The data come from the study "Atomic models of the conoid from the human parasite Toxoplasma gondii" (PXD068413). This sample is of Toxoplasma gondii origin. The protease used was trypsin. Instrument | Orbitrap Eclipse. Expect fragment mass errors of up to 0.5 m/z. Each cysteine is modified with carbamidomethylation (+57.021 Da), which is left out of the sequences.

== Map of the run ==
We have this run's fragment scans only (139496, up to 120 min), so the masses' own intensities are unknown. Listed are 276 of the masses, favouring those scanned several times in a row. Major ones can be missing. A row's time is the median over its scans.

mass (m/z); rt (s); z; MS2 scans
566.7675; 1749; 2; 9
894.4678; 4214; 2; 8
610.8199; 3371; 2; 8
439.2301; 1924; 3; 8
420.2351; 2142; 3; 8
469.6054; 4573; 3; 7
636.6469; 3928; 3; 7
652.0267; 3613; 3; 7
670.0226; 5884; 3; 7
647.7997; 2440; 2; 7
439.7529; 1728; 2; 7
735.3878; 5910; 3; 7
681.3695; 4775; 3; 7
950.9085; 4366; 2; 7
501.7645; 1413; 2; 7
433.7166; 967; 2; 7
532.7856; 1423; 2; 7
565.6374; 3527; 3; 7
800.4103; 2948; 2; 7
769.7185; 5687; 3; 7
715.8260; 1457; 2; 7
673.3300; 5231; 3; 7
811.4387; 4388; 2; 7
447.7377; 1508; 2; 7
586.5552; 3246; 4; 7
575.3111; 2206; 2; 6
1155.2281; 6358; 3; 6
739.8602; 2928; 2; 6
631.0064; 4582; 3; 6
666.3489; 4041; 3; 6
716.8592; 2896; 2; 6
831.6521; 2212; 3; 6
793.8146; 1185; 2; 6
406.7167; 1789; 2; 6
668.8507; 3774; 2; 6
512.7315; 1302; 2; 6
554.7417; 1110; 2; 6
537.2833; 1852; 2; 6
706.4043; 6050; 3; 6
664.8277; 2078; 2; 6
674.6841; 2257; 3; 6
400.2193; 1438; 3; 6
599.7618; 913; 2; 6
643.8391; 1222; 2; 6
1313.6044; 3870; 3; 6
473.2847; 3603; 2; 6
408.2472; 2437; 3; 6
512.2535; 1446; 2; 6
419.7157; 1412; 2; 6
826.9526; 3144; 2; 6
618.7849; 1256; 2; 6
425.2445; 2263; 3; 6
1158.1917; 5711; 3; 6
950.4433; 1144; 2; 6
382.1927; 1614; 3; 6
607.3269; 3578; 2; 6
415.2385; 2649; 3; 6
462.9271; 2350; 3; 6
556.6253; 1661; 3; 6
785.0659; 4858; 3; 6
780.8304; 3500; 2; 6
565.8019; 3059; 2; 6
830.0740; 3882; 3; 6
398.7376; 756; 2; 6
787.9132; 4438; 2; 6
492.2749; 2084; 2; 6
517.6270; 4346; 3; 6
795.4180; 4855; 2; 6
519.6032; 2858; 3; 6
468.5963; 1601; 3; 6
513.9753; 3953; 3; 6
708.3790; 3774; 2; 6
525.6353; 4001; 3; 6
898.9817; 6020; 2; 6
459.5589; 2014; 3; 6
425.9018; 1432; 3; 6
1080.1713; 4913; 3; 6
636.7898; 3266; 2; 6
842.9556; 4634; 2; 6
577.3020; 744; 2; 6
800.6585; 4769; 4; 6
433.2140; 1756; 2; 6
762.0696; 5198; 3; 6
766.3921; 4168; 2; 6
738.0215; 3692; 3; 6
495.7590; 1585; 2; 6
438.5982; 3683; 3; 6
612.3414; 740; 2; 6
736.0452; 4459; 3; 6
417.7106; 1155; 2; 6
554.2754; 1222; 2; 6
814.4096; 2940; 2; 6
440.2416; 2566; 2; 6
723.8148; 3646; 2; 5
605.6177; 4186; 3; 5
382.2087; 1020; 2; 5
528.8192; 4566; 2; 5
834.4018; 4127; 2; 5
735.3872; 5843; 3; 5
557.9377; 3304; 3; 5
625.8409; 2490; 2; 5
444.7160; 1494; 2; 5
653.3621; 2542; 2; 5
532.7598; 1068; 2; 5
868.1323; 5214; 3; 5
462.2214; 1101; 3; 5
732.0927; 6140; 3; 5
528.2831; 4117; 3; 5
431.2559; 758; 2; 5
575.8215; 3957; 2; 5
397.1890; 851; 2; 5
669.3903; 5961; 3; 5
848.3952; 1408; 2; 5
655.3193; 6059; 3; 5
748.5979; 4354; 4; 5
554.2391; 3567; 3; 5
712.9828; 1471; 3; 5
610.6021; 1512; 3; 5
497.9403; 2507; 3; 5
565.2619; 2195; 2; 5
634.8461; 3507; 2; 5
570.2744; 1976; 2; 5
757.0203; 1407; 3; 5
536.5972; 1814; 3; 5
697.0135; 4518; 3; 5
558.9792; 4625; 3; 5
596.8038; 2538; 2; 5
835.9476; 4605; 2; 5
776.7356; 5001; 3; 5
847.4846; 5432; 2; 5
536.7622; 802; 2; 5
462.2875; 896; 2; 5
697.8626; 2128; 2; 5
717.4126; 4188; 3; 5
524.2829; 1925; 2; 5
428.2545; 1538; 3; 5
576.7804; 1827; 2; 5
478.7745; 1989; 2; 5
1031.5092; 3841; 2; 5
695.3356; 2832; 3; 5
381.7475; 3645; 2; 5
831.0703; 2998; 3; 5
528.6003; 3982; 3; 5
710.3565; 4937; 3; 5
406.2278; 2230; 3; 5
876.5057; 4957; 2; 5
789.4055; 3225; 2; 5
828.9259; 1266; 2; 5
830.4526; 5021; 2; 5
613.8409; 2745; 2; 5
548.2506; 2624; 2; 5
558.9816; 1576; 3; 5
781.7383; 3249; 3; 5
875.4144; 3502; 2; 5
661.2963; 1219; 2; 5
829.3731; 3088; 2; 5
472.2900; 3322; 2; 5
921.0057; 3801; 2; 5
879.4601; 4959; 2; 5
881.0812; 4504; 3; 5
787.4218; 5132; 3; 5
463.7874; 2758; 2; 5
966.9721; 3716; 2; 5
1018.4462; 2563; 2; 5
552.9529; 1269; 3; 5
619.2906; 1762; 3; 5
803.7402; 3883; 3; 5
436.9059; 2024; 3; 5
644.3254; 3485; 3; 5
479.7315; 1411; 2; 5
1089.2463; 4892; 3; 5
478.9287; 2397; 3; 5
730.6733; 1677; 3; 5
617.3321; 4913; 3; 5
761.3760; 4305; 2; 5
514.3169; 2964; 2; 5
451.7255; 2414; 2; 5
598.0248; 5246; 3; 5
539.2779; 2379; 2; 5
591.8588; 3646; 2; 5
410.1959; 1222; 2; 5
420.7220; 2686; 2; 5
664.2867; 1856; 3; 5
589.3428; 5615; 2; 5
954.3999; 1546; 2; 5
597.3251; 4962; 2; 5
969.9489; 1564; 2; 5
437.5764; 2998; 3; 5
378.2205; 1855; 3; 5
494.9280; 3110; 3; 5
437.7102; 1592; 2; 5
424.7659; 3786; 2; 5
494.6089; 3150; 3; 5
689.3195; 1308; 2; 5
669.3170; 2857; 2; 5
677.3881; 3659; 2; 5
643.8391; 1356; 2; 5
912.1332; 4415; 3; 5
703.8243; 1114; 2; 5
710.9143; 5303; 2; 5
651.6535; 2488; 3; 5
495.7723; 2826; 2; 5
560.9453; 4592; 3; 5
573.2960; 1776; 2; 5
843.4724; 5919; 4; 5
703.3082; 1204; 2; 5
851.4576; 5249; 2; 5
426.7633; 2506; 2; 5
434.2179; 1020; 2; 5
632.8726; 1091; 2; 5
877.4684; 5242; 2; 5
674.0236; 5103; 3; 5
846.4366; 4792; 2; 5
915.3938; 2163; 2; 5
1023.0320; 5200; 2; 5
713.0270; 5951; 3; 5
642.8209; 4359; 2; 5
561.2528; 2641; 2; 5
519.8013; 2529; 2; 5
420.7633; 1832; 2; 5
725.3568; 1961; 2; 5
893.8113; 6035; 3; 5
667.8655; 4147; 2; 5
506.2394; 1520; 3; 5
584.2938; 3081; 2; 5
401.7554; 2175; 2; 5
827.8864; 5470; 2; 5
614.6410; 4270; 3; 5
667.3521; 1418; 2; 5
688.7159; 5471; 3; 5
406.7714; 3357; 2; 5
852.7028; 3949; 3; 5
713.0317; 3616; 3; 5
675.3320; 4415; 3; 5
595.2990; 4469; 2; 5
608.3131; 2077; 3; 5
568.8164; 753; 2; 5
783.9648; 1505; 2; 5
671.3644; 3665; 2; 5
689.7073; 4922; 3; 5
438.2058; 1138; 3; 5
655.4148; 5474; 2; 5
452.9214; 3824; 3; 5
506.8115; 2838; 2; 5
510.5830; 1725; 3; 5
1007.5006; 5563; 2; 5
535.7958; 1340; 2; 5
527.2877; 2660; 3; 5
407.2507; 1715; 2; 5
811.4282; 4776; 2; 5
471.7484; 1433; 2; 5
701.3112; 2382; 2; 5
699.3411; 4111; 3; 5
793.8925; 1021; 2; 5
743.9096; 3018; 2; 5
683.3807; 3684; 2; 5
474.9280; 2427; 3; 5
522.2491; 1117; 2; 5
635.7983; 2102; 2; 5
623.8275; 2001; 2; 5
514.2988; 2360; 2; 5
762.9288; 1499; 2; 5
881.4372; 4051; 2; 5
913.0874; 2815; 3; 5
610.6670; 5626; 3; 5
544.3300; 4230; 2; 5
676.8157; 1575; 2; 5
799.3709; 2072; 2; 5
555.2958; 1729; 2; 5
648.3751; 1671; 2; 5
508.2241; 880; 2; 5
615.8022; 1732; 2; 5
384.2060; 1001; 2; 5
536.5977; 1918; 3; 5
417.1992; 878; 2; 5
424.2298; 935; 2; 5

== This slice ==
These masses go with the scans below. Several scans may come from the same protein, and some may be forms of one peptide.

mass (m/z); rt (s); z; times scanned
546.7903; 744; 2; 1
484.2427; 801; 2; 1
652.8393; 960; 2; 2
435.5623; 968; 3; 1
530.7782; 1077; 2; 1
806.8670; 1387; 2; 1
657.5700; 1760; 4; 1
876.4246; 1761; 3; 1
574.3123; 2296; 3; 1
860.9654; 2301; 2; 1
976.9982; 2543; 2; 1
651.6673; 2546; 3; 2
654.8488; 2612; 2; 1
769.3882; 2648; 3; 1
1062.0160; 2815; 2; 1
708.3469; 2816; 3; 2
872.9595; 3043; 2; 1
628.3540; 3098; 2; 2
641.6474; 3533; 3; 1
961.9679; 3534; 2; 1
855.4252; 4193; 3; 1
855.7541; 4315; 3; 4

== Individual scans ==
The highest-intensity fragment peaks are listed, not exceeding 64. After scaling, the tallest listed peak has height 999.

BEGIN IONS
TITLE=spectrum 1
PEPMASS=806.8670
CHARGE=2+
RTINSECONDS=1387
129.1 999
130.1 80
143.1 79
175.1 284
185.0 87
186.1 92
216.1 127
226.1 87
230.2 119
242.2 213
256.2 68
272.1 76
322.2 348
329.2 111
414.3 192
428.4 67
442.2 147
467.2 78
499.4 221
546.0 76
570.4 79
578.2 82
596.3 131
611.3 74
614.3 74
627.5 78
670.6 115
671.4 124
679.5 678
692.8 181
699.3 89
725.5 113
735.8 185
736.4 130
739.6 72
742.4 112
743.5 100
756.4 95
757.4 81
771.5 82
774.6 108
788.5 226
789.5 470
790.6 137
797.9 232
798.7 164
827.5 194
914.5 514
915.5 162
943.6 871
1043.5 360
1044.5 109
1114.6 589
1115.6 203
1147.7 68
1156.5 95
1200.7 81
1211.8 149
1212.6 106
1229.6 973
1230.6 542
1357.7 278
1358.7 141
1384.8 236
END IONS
Ions assigned: 1229.6 -> y10 | 679.5 -> y11^2 | 1114.6 -> y9 | 1230.6 -> y10 M+1 | 914.5 -> y7 | 1043.5 -> y8 | 175.1 -> y1 | 1357.7 -> y11 | 797.9 -> precursor-H2O^2 | 499.4 -> b5 | 1115.6 -> y9 M+1 | 827.5 -> y6 | 915.5 -> y7 M+1 | 1358.7 -> y11 M+1 | 596.3 -> y4 | 671.4 -> a7 | 1044.5 -> y8 M+1 | 756.4 -> y5 | 699.3 -> b7 | 771.5 -> y13^2 | 570.4 -> b6 | 143.1 -> b2 | 467.2 -> y3 | 256.2 -> b3
Peptide: AALKDAESACEYER
Estimated probability: 99%
From: Myosin F (TGME49_278870, A0A125YRU2)

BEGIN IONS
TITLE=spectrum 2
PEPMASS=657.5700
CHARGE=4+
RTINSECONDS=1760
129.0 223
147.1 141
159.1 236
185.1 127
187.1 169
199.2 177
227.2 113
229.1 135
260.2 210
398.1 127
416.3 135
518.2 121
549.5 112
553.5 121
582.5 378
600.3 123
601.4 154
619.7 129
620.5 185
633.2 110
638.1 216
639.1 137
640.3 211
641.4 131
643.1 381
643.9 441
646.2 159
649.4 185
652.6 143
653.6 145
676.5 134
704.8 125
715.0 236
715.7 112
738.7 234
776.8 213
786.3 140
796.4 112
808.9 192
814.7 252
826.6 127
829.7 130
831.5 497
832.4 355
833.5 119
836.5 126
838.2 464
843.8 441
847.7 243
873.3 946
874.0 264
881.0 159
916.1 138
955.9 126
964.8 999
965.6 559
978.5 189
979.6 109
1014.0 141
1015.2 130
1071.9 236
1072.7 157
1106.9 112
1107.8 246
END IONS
Ions assigned: 964.8 -> y16^2 | 831.5 -> y7 | 843.8 -> y22^3 | 847.7 -> y14^2 | 159.1 -> a2 | 1071.9 -> y18^2 | 715.0 -> y18^3 | 738.7 -> y19^3 | 260.2 -> y2 | 978.5 -> y8 | 187.1 -> b2 | 601.4 -> b6 | 1014.0 -> y17^2 | 147.1 -> y1 | 916.1 -> y15^2 | 416.3 -> y7^2 | 398.1 -> b4-NH3 | 518.2 -> y4 | 633.2 -> y5 | 979.6 -> y8 M+1
Peptide: VSNNADVPHSQEKDKFPTDEELK
Estimated probability: 99%
From: Myosin F (TGME49_278870, A0A125YRU2)

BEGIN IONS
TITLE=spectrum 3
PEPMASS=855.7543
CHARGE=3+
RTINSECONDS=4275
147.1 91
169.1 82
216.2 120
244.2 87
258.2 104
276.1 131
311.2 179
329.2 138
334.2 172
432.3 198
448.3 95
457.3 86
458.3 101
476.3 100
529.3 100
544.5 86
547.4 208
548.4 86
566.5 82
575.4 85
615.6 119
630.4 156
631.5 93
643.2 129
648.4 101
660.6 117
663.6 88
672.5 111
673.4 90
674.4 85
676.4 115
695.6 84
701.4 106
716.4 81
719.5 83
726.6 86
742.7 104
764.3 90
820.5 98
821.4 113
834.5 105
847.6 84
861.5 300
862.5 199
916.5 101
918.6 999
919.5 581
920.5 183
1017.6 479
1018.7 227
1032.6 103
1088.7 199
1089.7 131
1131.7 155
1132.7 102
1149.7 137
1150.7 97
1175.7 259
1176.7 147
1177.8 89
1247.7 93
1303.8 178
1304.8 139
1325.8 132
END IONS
Ions assigned: 918.6 -> y9 | 919.5 -> y9 M+1 | 1017.6 -> y10 | 861.5 -> y8 | 1175.7 -> y12 | 1018.7 -> y10 M+1 | 547.4 -> y5 or b6 | 862.5 -> y8 M+1 | 1088.7 -> y11 | 432.3 -> y4 | 1303.8 -> y14 | 630.4 -> b7-H2O | 1131.7 -> b13-H2O | 1176.7 -> y12 M+1 | 1304.8 -> y14 M+1 | 1149.7 -> b13 | 1089.7 -> y11 M+1 | 216.2 -> b3 | 660.6 -> b15^2 | 676.4 -> y6 | 701.4 -> b8-H2O | 1132.7 -> b13-H2O M+1 | 458.3 -> b5-H2O | 648.4 -> b7 | 476.3 -> b5 | 529.3 -> b6-H2O or y5-H2O | 1150.7 -> b13 M+1 | 147.1 -> y1 | 719.5 -> b8
Peptide: GASLFATASQSGALGASAVGGQEN(deam)GVEK
Estimated probability: 95%
From: Myosin F (TGME49_278870, A0A125YRU2)

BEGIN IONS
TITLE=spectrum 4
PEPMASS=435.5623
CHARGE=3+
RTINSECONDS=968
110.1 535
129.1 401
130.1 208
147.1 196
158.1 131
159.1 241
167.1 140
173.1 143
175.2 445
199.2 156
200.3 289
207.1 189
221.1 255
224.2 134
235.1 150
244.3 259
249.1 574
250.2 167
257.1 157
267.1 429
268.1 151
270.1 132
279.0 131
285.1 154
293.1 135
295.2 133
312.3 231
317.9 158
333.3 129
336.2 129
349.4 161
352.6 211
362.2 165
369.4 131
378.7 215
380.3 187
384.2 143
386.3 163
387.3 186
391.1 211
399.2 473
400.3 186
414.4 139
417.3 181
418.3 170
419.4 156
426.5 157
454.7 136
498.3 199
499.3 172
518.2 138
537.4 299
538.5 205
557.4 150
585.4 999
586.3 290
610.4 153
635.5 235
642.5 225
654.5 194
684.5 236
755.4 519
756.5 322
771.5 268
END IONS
Ions assigned: 585.4 -> y5 | 249.1 -> b2-H2O | 110.1 -> imm(H) | 399.2 -> y3 | 175.2 -> y1 | 267.1 -> b2 | 586.3 -> y5 M+1 | 771.5 -> y7 | 684.5 -> y6 | 498.3 -> y4 | 380.3 -> b3 | 386.3 -> y7^2
Peptide: EHIGPSVSVHSR
Estimated probability: 99%
From: Myosin F (TGME49_278870, A0A125YRU2)

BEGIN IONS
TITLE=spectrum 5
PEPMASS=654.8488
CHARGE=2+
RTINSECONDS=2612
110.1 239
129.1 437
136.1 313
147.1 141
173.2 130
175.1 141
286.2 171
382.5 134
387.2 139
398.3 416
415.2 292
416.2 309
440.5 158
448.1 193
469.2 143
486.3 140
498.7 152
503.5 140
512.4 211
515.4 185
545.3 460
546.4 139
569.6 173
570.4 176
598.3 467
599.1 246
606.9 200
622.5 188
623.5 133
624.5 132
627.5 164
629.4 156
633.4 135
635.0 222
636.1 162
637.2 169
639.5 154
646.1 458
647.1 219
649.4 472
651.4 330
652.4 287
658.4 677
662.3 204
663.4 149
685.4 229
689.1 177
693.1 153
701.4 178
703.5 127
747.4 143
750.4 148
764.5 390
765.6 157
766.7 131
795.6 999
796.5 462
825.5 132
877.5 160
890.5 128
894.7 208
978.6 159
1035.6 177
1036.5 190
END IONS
Ions assigned: 795.6 -> y6 | 658.4 -> y5 | 598.3 -> y10^2 | 796.5 -> y6 M+1 | 545.3 -> y4 | 646.1 -> precursor-H2O^2 | 398.3 -> y3-H2O or y6^2 | 764.5 -> b7 | 651.4 -> b6 | 416.2 -> y3 | 415.2 -> b4 | 110.1 -> imm(H) | 512.4 -> y8^2 | 894.7 -> y7 | 286.2 -> b3 | 765.6 -> b7 M+1 | 175.1 -> y1 | 486.3 -> a5 | 387.2 -> a4 | 546.4 -> y4 M+1 | 633.4 -> b6-H2O
Peptide: LGDEVHLEQLR
Estimated probability: 99%
From: Myosin F (TGME49_278870, A0A125YRU2)

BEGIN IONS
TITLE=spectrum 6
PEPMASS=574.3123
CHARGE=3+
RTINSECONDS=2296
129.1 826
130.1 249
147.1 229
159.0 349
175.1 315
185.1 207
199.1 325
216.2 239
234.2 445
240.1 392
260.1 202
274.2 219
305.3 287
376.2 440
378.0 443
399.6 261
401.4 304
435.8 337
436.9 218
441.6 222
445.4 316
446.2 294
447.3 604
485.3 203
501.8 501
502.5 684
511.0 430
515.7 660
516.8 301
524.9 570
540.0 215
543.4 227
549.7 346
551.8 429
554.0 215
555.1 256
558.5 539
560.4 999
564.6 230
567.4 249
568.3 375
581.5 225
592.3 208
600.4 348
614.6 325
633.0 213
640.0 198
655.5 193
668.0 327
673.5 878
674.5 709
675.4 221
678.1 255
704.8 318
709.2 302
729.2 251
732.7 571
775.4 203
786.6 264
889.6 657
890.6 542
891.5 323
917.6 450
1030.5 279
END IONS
Ions assigned: 560.4 -> y6 | 673.5 -> y7 or b11^2 | 447.3 -> y5 | 732.7 -> y13^2 | 524.9 -> b8^2 | 234.2 -> y2 | 376.2 -> y4 | 568.3 -> precursor-H2O^3 | 668.0 -> y12^2 | 709.2 -> b12^2 | 305.3 -> y3 | 1030.5 -> b8-H2O | 786.6 -> y8 | 216.2 -> y2-H2O | 147.1 -> y1 | 543.4 -> y6-NH3 | 581.5 -> b9^2
Peptide: EKENRDYILLAAASK
Estimated probability: 99%
From: Myosin F (TGME49_278870, A0A125YRU2)

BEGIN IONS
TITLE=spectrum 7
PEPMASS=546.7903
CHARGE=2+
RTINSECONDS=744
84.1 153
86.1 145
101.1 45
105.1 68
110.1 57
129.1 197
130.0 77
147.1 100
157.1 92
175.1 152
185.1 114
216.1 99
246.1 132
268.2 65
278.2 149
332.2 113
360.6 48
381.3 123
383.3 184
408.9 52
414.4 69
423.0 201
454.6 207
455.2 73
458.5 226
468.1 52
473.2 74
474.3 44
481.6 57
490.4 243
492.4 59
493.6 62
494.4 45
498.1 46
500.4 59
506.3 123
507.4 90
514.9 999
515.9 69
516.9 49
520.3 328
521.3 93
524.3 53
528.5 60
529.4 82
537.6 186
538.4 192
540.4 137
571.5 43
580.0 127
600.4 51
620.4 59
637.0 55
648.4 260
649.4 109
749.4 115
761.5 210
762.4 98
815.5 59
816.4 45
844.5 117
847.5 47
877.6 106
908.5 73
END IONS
Ions assigned: 520.3 -> y4 | 648.4 -> y5 | 490.4 -> y8^2 | 761.5 -> y6 | 383.3 -> y3 | 175.1 -> y1 | 246.1 -> y2 | 381.3 -> y6^2 | 185.1 -> b2 | 332.2 -> b3 | 649.4 -> y5 M+1 | 762.4 -> y6 M+1 | 521.3 -> y4 M+1 | 157.1 -> y1-H2O or a2 | 908.5 -> y7 | 110.1 -> imm(H) | 847.5 -> b7
Peptide: LAM(ox)LQHHAR
Estimated probability: 99%
From: Myosin F (TGME49_278870, A0A125YRU2)

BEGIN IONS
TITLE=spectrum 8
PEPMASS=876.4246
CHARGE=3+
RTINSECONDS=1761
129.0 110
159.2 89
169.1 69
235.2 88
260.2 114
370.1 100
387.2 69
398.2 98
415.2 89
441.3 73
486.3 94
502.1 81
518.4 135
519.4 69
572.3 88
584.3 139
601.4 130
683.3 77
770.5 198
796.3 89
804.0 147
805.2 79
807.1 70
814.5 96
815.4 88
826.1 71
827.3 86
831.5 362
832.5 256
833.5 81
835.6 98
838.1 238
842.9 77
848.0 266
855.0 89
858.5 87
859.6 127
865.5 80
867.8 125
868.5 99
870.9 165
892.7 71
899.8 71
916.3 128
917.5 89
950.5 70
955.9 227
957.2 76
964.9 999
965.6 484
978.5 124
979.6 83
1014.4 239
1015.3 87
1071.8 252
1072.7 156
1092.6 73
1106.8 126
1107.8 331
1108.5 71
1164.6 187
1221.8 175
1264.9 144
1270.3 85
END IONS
The same neutral mass as scan 2, in a different charge state and at about the same time. Shared peaks include that scan's b6, y4, y7, y8, y15^2, y16^2, y17^2 and y18^2.
Ions assigned: 964.9 -> y16^2 | 831.5 -> y7 | 1071.8 -> y18^2 | 1014.4 -> y17^2 | 1221.8 -> y10 | 870.9 -> precursor-H2O^3 | 804.0 -> y13^2 | 1264.9 -> y22^2 | 584.3 -> b6-NH3 | 518.4 -> y4 | 601.4 -> b6 | 916.3 -> y15^2 | 1106.8 -> y9 | 978.5 -> y8 | 398.2 -> b4-NH3 | 814.5 -> y7-NH3 or y21^3 | 486.3 -> b5 | 415.2 -> b4 | 917.5 -> b9-NH3 | 159.2 -> a2 | 979.6 -> y8 M+1 | 683.3 -> b7-NH3 | 169.1 -> b2-H2O
Peptide: VSNNADVPHSQEKDKFPTDEELK
Estimated probability: 99%
From: Myosin F (TGME49_278870, A0A125YRU2)

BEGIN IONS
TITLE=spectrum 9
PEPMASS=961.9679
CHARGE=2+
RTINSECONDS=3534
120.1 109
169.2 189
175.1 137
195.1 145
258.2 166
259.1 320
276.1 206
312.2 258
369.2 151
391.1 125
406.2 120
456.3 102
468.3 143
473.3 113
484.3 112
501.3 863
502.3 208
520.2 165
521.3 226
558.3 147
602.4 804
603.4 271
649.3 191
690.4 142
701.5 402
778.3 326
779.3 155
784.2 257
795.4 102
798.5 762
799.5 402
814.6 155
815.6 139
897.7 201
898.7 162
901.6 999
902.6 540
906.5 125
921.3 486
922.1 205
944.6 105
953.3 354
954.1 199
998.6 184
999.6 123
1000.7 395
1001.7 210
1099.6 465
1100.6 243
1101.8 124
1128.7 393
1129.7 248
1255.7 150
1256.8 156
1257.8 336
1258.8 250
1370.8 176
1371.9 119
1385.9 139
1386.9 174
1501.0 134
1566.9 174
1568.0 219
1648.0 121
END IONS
Ions assigned: 901.6 -> y9 | 501.3 -> y5 | 602.4 -> y6 | 902.6 -> y9 M+1 | 701.5 -> y7 | 1000.7 -> y10 | 1128.7 -> y11 | 953.3 -> precursor-H2O^2 | 1257.8 -> y12 | 778.3 -> b6-NH3 | 259.1 -> b2-NH3 | 603.4 -> y6 M+1 | 1258.8 -> y12 M+1 | 1129.7 -> y11 M+1 | 521.3 -> b4-NH3 | 1001.7 -> y10 M+1 | 502.3 -> y5 M+1 | 276.1 -> b2 | 649.3 -> b5-NH3 | 258.2 -> b2-H2O | 520.2 -> b4-H2O | 814.6 -> y8 | 779.3 -> b6-NH3 M+1 | 1385.9 -> y13 | 175.1 -> y1 | 906.5 -> b7-NH3 | 1648.0 -> y15 | 406.2 -> b3-NH3 | 484.3 -> y5-NH3 | 120.1 -> imm(F) | 795.4 -> b6
Peptide: QM(ox)FDQEQVSLVTPAASR
Estimated probability: 99%
From: Myosin F (TGME49_278870, A0A125YRU2)

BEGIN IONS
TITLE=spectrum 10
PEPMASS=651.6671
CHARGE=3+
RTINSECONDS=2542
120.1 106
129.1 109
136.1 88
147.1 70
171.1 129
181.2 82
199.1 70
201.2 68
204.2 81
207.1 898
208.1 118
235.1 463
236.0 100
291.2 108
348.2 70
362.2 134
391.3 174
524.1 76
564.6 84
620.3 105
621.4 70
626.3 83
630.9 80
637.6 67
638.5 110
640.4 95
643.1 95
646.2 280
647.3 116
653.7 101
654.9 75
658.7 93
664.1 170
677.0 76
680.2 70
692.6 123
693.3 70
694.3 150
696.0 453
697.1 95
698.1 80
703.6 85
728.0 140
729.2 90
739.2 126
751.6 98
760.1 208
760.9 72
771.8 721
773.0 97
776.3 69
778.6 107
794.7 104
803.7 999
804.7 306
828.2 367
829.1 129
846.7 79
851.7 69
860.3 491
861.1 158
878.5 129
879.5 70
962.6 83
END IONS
Ions assigned: 803.7 -> y16^2 | 207.1 -> a2 | 860.3 -> y17^2 | 235.1 -> b2 | 696.0 -> y14^2 | 760.1 -> y15^2 | 362.2 -> y4 | 129.1 -> y1-H2O | 291.2 -> y3 | 120.1 -> imm(F) | 204.2 -> y2 | 147.1 -> y1 | 348.2 -> b3
Peptide: SFLSQSSM(ox)RPAGNVLASGK
Estimated probability: 90%
From: Myosin F (TGME49_278870, A0A125YRU2)

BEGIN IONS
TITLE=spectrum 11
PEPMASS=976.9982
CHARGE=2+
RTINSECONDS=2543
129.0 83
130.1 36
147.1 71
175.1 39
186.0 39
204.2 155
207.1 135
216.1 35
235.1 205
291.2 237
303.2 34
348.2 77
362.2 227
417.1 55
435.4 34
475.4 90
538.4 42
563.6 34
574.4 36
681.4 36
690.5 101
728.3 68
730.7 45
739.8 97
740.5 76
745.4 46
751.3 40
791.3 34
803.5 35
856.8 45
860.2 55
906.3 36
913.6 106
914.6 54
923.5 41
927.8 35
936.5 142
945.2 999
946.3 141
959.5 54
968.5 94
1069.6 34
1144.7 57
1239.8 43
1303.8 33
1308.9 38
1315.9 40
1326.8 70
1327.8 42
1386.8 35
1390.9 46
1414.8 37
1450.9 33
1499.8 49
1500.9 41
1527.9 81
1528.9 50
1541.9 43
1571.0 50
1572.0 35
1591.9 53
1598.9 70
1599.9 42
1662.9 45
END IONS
Same neutral mass as scan 10, at another charge and at about the same time. The peaks in common include scan 10's b2, b3, y1, y2, y3, y4, y16^2 and y17^2.
Ions assigned: 291.2 -> y3 | 362.2 -> y4 | 235.1 -> b2 | 204.2 -> y2 | 207.1 -> a2 | 913.6 -> y10 | 690.5 -> b13^2 | 739.8 -> b14^2 | 475.4 -> y5 | 129.0 -> y1-H2O | 348.2 -> b3 | 147.1 -> y1 | 417.1 -> b4-H2O | 860.2 -> y17^2 | 914.6 -> y10 M+1 | 1591.9 -> b15 | 745.4 -> y8 | 1662.9 -> b16 | 574.4 -> y6 | 803.5 -> y16^2 | 1069.6 -> y11 | 435.4 -> b4 | 1303.8 -> y13
Peptide: SFLSQSSM(ox)RPAGNVLASGK
Estimated probability: 99%
From: Myosin F (TGME49_278870, A0A125YRU2)

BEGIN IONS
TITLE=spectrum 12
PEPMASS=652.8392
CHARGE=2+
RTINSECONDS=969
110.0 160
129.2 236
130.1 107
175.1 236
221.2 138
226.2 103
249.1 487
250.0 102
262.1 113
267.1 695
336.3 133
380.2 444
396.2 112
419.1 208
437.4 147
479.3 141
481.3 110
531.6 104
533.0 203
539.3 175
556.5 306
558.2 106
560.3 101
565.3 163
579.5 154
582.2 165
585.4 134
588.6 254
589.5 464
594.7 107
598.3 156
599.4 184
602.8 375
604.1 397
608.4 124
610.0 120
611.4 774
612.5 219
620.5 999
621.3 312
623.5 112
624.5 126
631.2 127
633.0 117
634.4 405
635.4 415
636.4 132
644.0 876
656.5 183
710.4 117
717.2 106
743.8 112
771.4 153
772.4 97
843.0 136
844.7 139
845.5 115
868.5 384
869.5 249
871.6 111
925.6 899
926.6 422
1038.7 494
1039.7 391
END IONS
The same neutral mass as scan 4, in a different charge state and at about the same time. Shared peaks include that scan's b2, b3, y1, y5 and y7.
Ions assigned: 925.6 -> y9 | 644.0 -> precursor-H2O^2 | 267.1 -> b2 | 1038.7 -> y10 | 249.1 -> b2-H2O | 380.2 -> b3 | 926.6 -> y9 M+1 | 1039.7 -> y10 M+1 | 868.5 -> y8 | 588.6 -> y11^2 | 869.5 -> y8 M+1 | 175.1 -> y1 | 110.0 -> imm(H) | 771.4 -> y7 | 585.4 -> y5 | 262.1 -> y2 | 481.3 -> y4-NH3 | 772.4 -> y7 M+1
Peptide: EHIGPSVSVHSR
Estimated probability: 99%
From: Myosin F (TGME49_278870, A0A125YRU2)

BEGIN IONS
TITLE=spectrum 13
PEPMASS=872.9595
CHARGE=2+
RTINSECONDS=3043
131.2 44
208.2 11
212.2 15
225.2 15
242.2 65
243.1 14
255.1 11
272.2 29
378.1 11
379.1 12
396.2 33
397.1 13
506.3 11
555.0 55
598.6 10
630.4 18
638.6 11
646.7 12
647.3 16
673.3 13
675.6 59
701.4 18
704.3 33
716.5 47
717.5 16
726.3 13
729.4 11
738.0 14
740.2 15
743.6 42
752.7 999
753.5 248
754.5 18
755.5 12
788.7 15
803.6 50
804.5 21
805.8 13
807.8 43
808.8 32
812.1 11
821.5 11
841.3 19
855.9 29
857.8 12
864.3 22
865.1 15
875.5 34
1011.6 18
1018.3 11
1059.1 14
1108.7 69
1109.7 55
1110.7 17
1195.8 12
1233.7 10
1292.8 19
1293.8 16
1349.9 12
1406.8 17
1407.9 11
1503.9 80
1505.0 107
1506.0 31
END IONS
Ions assigned: 752.7 -> y15^2 | 1503.9 -> y15 | 242.2 -> b2 | 675.6 -> y13^2 | 803.6 -> y7 | 743.6 -> y15-H2O^2 | 704.3 -> y14^2 | 396.2 -> b4 | 272.2 -> y2 | 864.3 -> precursor-H2O^2 | 804.5 -> y7 M+1
Peptide: LQPGGPSPHASPFSLPR
Estimated probability: 99%
From: Myosin F (TGME49_278870, A0A125YRU2)

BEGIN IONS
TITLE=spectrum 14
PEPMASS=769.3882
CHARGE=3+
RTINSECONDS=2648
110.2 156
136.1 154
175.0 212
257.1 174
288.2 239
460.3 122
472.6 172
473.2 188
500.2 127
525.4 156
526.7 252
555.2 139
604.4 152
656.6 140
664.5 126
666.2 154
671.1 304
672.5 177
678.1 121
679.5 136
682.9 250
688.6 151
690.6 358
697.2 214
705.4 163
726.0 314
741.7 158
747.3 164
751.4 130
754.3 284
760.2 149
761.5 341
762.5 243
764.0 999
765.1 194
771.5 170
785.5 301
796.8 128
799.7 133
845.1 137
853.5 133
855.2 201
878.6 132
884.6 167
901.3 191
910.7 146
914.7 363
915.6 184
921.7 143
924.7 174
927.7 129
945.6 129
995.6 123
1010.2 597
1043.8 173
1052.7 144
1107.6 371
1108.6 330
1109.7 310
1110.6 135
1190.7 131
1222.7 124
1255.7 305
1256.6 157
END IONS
Ions assigned: 1010.2 -> b18^2 | 914.7 -> y8 | 690.6 -> y12^2 | 761.5 -> b13^2 | 1255.7 -> b11 | 671.1 -> b6 | 785.5 -> y7 | 754.3 -> y13^2 | 288.2 -> y2 | 697.2 -> b12^2 | 175.0 -> y1 | 915.6 -> y8 M+1 | 1256.6 -> b11 M+1 | 110.2 -> imm(H) | 853.5 -> b15^2 | 945.6 -> b17^2 | 796.8 -> b14^2
Peptide: RDAEAQQQQAEHEALIAELR
Estimated probability: 99%
From: Myosin F (TGME49_278870, A0A125YRU2)

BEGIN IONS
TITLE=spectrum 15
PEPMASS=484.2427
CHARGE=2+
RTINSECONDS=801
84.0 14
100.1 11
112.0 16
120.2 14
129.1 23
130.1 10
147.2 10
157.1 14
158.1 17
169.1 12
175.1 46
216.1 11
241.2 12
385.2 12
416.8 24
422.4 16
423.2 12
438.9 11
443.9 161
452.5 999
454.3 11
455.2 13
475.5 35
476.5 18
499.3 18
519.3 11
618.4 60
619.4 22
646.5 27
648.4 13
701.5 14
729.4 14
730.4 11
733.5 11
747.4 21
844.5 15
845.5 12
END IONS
Ions assigned: 618.4 -> a5 | 175.1 -> y1 | 475.5 -> precursor-H2O^2 | 646.5 -> b5 | 129.1 -> a1
Peptide: RVENFM(ox)R
Estimated probability: 60%
From: Myosin F (TGME49_278870, A0A125YRU2), if the peptide is right

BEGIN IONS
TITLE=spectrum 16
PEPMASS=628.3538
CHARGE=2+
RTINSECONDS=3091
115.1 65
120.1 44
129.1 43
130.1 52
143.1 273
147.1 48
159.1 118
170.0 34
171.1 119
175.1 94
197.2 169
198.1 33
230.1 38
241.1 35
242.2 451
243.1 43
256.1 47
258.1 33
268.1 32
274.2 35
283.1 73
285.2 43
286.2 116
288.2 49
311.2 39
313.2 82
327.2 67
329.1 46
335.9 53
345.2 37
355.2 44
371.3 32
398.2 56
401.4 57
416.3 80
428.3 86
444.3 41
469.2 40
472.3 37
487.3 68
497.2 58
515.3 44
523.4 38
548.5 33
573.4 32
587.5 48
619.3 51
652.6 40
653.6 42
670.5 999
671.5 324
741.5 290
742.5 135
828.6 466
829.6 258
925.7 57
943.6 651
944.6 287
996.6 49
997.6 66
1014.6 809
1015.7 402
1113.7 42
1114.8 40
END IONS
Ions assigned: 670.5 -> y6 | 1014.6 -> y10 | 943.6 -> y9 | 828.6 -> y8 | 242.2 -> b3 | 1015.7 -> y10 M+1 | 671.5 -> y6 M+1 | 741.5 -> y7 | 944.6 -> y9 M+1 | 143.1 -> b2 | 829.6 -> y8 M+1 | 742.5 -> y7 M+1 | 175.1 -> y1 | 428.3 -> b5 | 313.2 -> b4 | 487.3 -> a6 | 997.6 -> y10-NH3 | 115.1 -> a2 | 497.2 -> b6-H2O | 925.7 -> y9-H2O | 401.4 -> y3 | 335.9 -> y6^2 | 288.2 -> y2 | 996.6 -> y10-H2O | 515.3 -> b6 | 285.2 -> a4 | 653.6 -> y6-NH3 | 1113.7 -> y11 | 573.4 -> y5 | 371.3 -> y7^2
Peptide: AAVADSAPTALLR
Estimated probability: 99%
From: Myosin F (TGME49_278870, A0A125YRU2)

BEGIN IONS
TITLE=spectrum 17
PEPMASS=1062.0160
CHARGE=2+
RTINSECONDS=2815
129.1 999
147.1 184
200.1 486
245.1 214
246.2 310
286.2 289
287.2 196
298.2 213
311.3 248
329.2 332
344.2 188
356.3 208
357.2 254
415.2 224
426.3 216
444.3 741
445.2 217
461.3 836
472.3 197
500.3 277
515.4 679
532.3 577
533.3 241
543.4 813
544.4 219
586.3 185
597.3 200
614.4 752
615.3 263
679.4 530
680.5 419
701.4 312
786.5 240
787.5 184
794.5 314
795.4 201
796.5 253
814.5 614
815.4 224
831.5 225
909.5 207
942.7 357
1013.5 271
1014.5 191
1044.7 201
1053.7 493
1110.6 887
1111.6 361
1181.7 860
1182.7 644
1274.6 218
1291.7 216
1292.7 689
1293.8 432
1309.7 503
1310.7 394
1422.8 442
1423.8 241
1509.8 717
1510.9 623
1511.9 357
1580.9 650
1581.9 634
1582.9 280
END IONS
Ions assigned: 129.1 -> y1-H2O | 1110.6 -> y10 | 1181.7 -> y11 | 461.3 -> y4 | 543.4 -> b5 | 614.4 -> b6 | 444.3 -> b4 | 1509.8 -> y14 | 515.4 -> a5 or y5-NH3 | 1580.9 -> y15 | 1182.7 -> y11 M+1 | 1581.9 -> y15 M+1 | 1510.9 -> y14 M+1 | 814.5 -> b8 | 532.3 -> y5 | 679.4 -> y6 | 1309.7 -> y12 | 200.1 -> b2 | 1422.8 -> y13 | 1310.7 -> y12 M+1 | 1111.6 -> y10 M+1 | 942.7 -> b9 | 329.2 -> b3 | 794.5 -> y7 | 701.4 -> b7 | 246.2 -> y2 | 1013.5 -> b10 | 615.3 -> b6 M+1 | 357.2 -> y3-NH3 | 796.5 -> b8-H2O | 311.3 -> b3-H2O | 533.3 -> y5 M+1 | 1423.8 -> y13 M+1 | 786.5 -> a8 | 831.5 -> y16-H2O^2 | 815.4 -> b8 M+1 | 544.4 -> b5 M+1 | 445.2 -> b4 M+1 | 426.3 -> b4-H2O | 1291.7 -> y12-H2O | 356.3 -> y3-H2O | 909.5 -> y8 | 795.4 -> y7 M+1 | 597.3 -> b6-NH3 | 1014.5 -> b10 M+1 | 147.1 -> y1
Peptide: AKEDVASLQASNDDFASQVK
Estimated probability: 99%
From: Myosin F (TGME49_278870, A0A125YRU2)

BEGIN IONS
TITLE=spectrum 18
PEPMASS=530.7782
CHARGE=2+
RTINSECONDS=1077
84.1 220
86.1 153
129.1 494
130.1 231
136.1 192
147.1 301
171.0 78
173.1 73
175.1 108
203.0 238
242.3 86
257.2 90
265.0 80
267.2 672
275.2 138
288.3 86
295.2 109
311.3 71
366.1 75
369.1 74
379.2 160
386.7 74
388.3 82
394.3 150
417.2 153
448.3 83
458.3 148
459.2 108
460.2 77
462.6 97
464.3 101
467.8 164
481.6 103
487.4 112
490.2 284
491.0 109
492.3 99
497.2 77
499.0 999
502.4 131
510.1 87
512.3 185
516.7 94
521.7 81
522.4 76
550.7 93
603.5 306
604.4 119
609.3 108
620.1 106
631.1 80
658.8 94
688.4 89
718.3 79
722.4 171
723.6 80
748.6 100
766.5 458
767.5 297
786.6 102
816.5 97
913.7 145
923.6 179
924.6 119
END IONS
Ions assigned: 267.2 -> a2 | 129.1 -> y1-H2O | 766.5 -> y6 | 603.5 -> y5 | 147.1 -> y1 | 767.5 -> y6 M+1 | 136.1 -> imm(Y) | 86.1 -> imm(L/I) | 458.3 -> b3 | 913.7 -> y7 | 275.2 -> y2 | 502.4 -> y4 | 604.4 -> y5 M+1 | 295.2 -> b2 | 748.6 -> y6-H2O | 257.2 -> y2-H2O | 388.3 -> y3 | 521.7 -> precursor-H2O^2
Peptide: M(ox)FYTNLKK
Estimated probability: 99%
From: Myosin F (TGME49_278870, A0A125YRU2)

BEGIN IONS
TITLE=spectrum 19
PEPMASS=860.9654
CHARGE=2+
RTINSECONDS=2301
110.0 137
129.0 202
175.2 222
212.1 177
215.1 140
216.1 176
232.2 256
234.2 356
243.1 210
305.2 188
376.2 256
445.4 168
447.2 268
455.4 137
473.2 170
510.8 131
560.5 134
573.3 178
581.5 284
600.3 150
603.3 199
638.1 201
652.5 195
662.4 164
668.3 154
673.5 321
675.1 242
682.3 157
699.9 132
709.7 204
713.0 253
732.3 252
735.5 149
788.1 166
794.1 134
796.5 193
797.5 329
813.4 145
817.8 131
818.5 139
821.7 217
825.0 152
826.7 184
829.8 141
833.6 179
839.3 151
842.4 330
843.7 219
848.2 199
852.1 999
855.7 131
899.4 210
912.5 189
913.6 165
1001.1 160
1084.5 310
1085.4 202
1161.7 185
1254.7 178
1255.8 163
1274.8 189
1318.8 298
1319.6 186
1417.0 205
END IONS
Same neutral mass as scan 6, at another charge and at about the same time. Recurring here: that scan's y2, y3, y4, y5 and y6.
Ions assigned: 852.1 -> precursor-H2O^2 | 234.2 -> y2 | 673.5 -> y7 | 447.2 -> y5 | 376.2 -> y4 | 796.5 -> y14^2 | 1274.8 -> b10 | 305.2 -> y3 | 1161.7 -> b9 | 216.1 -> y2-H2O | 473.2 -> a4 | 560.5 -> y6
Peptide: EKENRDYILLAAASK
Estimated probability: 99%
From: Myosin F (TGME49_278870, A0A125YRU2)

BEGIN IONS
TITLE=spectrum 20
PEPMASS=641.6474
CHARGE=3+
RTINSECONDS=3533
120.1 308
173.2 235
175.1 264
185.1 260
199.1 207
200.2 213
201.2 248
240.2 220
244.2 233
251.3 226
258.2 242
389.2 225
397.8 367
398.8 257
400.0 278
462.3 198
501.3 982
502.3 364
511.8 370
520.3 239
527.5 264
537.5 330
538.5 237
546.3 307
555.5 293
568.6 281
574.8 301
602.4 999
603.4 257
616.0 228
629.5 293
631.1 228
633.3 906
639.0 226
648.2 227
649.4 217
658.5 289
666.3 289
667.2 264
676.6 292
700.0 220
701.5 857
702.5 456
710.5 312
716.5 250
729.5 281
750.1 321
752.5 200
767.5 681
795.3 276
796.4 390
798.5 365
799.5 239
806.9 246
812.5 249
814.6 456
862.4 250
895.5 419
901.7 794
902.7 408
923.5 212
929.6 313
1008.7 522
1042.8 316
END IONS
Same neutral mass as scan 9, at another charge and at about the same time. Recurring here: scan 9's b6, y1, y5, y6, y7, y8 and y9.
Ions assigned: 602.4 -> y6 | 501.3 -> y5 | 701.5 -> y7 | 901.7 -> y9 | 814.6 -> y8 | 702.5 -> y7 M+1 | 902.7 -> y9 M+1 | 511.8 -> b8^2 | 502.3 -> y5 M+1 | 120.1 -> imm(F) | 546.3 -> b9-H2O^2 | 629.5 -> y12^2 | 555.5 -> b9^2 | 666.3 -> b5 | 795.3 -> b6 | 175.1 -> y1 | 603.4 -> y6 M+1 | 258.2 -> b2-H2O | 520.3 -> b4-H2O | 244.2 -> y2-H2O | 648.2 -> b5-H2O | 251.3 -> y5^2 | 923.5 -> b7
Peptide: QM(ox)FDQEQVSLVTPAASR
Estimated probability: 99%
From: Myosin F (TGME49_278870, A0A125YRU2)

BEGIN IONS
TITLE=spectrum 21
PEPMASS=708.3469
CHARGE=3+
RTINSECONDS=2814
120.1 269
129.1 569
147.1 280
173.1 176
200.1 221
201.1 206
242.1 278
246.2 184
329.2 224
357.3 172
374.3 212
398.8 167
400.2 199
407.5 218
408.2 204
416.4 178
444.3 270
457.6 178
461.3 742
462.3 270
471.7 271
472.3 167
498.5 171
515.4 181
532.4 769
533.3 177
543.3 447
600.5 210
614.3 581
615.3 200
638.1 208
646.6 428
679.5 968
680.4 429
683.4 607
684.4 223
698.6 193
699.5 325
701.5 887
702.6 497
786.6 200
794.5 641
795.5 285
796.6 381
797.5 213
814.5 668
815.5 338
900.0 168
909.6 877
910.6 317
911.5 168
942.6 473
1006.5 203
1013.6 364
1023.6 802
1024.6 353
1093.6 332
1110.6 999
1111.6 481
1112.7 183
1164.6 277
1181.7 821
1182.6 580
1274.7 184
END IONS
Same neutral mass as scan 17, in a different charge state and at about the same time. Shared peaks include that scan's y2, y4, y5, y6, y7, y8, y10 and y11.
Ions assigned: 1110.6 -> y10 | 679.5 -> y6 | 701.5 -> b7 | 909.6 -> y8 | 1181.7 -> y11 | 1023.6 -> y9 | 532.4 -> y5 | 461.3 -> y4 | 814.5 -> b8 | 794.5 -> y7 | 614.3 -> b6 | 1182.6 -> y11 M+1 | 702.6 -> b7 M+1 | 1111.6 -> y10 M+1 | 942.6 -> b9 | 543.3 -> b5 | 680.4 -> y6 M+1 | 796.6 -> b15^2 | 1013.6 -> b10 | 1024.6 -> y9 M+1 | 815.5 -> b8 M+1 | 910.6 -> y8 M+1 | 795.5 -> y7 M+1 | 147.1 -> y1 | 1164.6 -> y11-NH3 | 444.3 -> b4 | 462.3 -> y4 M+1 | 120.1 -> imm(F) | 329.2 -> b3 | 200.1 -> b2 | 374.3 -> y3 | 1006.5 -> y9-NH3 | 615.3 -> b6 M+1 | 246.2 -> y2 | 515.4 -> y5-NH3 or a5 | 533.3 -> y5 M+1 | 357.3 -> y3-NH3 | 498.5 -> b10-H2O^2
Peptide: AKEDVASLQASNDDFASQVK
Estimated probability: 99%
From: Myosin F (TGME49_278870, A0A125YRU2)

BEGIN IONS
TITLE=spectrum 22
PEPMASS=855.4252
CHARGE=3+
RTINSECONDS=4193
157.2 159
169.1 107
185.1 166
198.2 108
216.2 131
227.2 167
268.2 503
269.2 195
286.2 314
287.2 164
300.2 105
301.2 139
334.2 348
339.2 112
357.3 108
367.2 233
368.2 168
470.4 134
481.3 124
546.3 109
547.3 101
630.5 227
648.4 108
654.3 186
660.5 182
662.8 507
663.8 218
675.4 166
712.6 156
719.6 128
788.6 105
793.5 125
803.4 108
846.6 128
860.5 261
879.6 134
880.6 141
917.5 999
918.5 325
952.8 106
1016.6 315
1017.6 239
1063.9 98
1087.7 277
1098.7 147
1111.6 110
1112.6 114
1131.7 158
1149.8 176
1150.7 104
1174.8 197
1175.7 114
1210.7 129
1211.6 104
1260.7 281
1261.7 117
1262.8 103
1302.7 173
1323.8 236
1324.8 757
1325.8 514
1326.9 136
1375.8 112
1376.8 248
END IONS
Against scan 3, the neutral mass is about 0.99 Da lighter. The peaks in common include that scan's b3, b7, b8 and b15^2.
Ions assigned: 917.5 -> y9 | 918.5 -> y9 M+1 | 1016.6 -> y10 | 1087.7 -> y11 | 860.5 -> y8 | 1017.6 -> y10 M+1 | 630.5 -> b7-H2O | 1174.8 -> y12 | 660.5 -> b15^2 | 1302.7 -> y14 | 675.4 -> y6 | 1131.7 -> b13-H2O | 216.2 -> b3 | 719.6 -> b8 | 1175.7 -> y12 M+1 | 546.3 -> y5 | 803.4 -> y7 | 648.4 -> b7 | 198.2 -> b3-H2O | 357.3 -> y3-H2O
Peptide: GASLFATASQSGALGASAVGGQENGVEK
Estimated probability: 99%
From: Myosin F (TGME49_278870, A0A125YRU2)

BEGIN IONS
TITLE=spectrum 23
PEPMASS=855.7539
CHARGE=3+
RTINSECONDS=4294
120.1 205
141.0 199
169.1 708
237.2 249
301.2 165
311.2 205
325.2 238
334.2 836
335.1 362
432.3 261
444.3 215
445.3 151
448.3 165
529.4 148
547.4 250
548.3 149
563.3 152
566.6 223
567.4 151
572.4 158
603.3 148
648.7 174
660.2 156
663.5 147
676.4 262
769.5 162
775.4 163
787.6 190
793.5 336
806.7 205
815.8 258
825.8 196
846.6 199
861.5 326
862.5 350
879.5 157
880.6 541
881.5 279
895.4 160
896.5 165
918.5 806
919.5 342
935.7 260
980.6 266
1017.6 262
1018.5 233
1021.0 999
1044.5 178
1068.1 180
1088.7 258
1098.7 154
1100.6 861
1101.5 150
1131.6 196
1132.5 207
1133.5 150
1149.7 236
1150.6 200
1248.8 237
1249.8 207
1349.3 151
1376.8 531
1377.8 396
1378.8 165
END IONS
The same precursor as scan 3 and at about the same time. The peaks in common include that scan's b13, y4, y6, y8, y9, y10 and y11.
Ions assigned: 918.5 -> y9 | 880.6 -> y19^2 | 919.5 -> y9 M+1 | 861.5 -> y8 | 1017.6 -> y10 | 676.4 -> y6 | 432.3 -> y4 | 1088.7 -> y11 | 547.4 -> y5 or b6 | 1149.7 -> b13 | 1132.5 -> b13-NH3 | 120.1 -> imm(F) | 311.2 -> b4-H2O | 1150.6 -> b13 M+1 | 1131.6 -> b13-H2O | 448.3 -> a5 | 1133.5 -> b13-NH3 M+1 | 529.4 -> b6-H2O or y5-H2O
Peptide: GASLFATASQSGALGASAVGGQEN(deam)GVEK
Estimated probability: 85%
From: Myosin F (TGME49_278870, A0A125YRU2)

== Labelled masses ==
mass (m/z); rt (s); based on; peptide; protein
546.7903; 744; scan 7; LAM(ox)LQHHAR; Myosin F (A0A125YRU2)
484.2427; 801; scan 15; RVENFM(ox)R (uncertain); Myosin F (A0A125YRU2), if the peptide is right
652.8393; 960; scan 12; EHIGPSVSVHSR; Myosin F (A0A125YRU2)
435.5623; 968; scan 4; EHIGPSVSVHSR; Myosin F (A0A125YRU2)
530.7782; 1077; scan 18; M(ox)FYTNLKK; Myosin F (A0A125YRU2)
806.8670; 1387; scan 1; AALKDAESACEYER; Myosin F (A0A125YRU2)
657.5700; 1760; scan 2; VSNNADVPHSQEKDKFPTDEELK; Myosin F (A0A125YRU2)
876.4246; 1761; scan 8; VSNNADVPHSQEKDKFPTDEELK; Myosin F (A0A125YRU2)
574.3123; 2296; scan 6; EKENRDYILLAAASK; Myosin F (A0A125YRU2)
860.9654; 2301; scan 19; EKENRDYILLAAASK; Myosin F (A0A125YRU2)
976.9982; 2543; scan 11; SFLSQSSM(ox)RPAGNVLASGK; Myosin F (A0A125YRU2)
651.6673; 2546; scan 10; SFLSQSSM(ox)RPAGNVLASGK; Myosin F (A0A125YRU2)
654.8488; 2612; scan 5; LGDEVHLEQLR; Myosin F (A0A125YRU2)
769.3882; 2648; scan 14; RDAEAQQQQAEHEALIAELR; Myosin F (A0A125YRU2)
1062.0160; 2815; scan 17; AKEDVASLQASNDDFASQVK; Myosin F (A0A125YRU2)
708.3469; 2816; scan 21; AKEDVASLQASNDDFASQVK; Myosin F (A0A125YRU2)
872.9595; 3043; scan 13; LQPGGPSPHASPFSLPR; Myosin F (A0A125YRU2)
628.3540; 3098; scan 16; AAVADSAPTALLR; Myosin F (A0A125YRU2)
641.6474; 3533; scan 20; QM(ox)FDQEQVSLVTPAASR; Myosin F (A0A125YRU2)
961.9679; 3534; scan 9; QM(ox)FDQEQVSLVTPAASR; Myosin F (A0A125YRU2)
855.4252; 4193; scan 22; GASLFATASQSGALGASAVGGQENGVEK; Myosin F (A0A125YRU2)
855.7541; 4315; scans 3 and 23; GASLFATASQSGALGASAVGGQEN(deam)GVEK; Myosin F (A0A125YRU2)

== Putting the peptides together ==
- Scans 1, 2, 3, 4, 5, 6, 7, 8, 9, 10, 11, 12, 13, 14, 16, 17, 18, 19, 20, 21, 22 and 23: 14 peptides of Myosin F (TGME49_278870, A0A125YRU2). These scans cover residues 963-970, 1050-1069, 1096-1118, 1127-1160, 1192-1204, 1275-1285, 1454-1479, 1485-1512, 1535-1553, 1607-1621, 1638-1654 and 1660-1671 of its 1953 residues. Scan 15 may belong here too.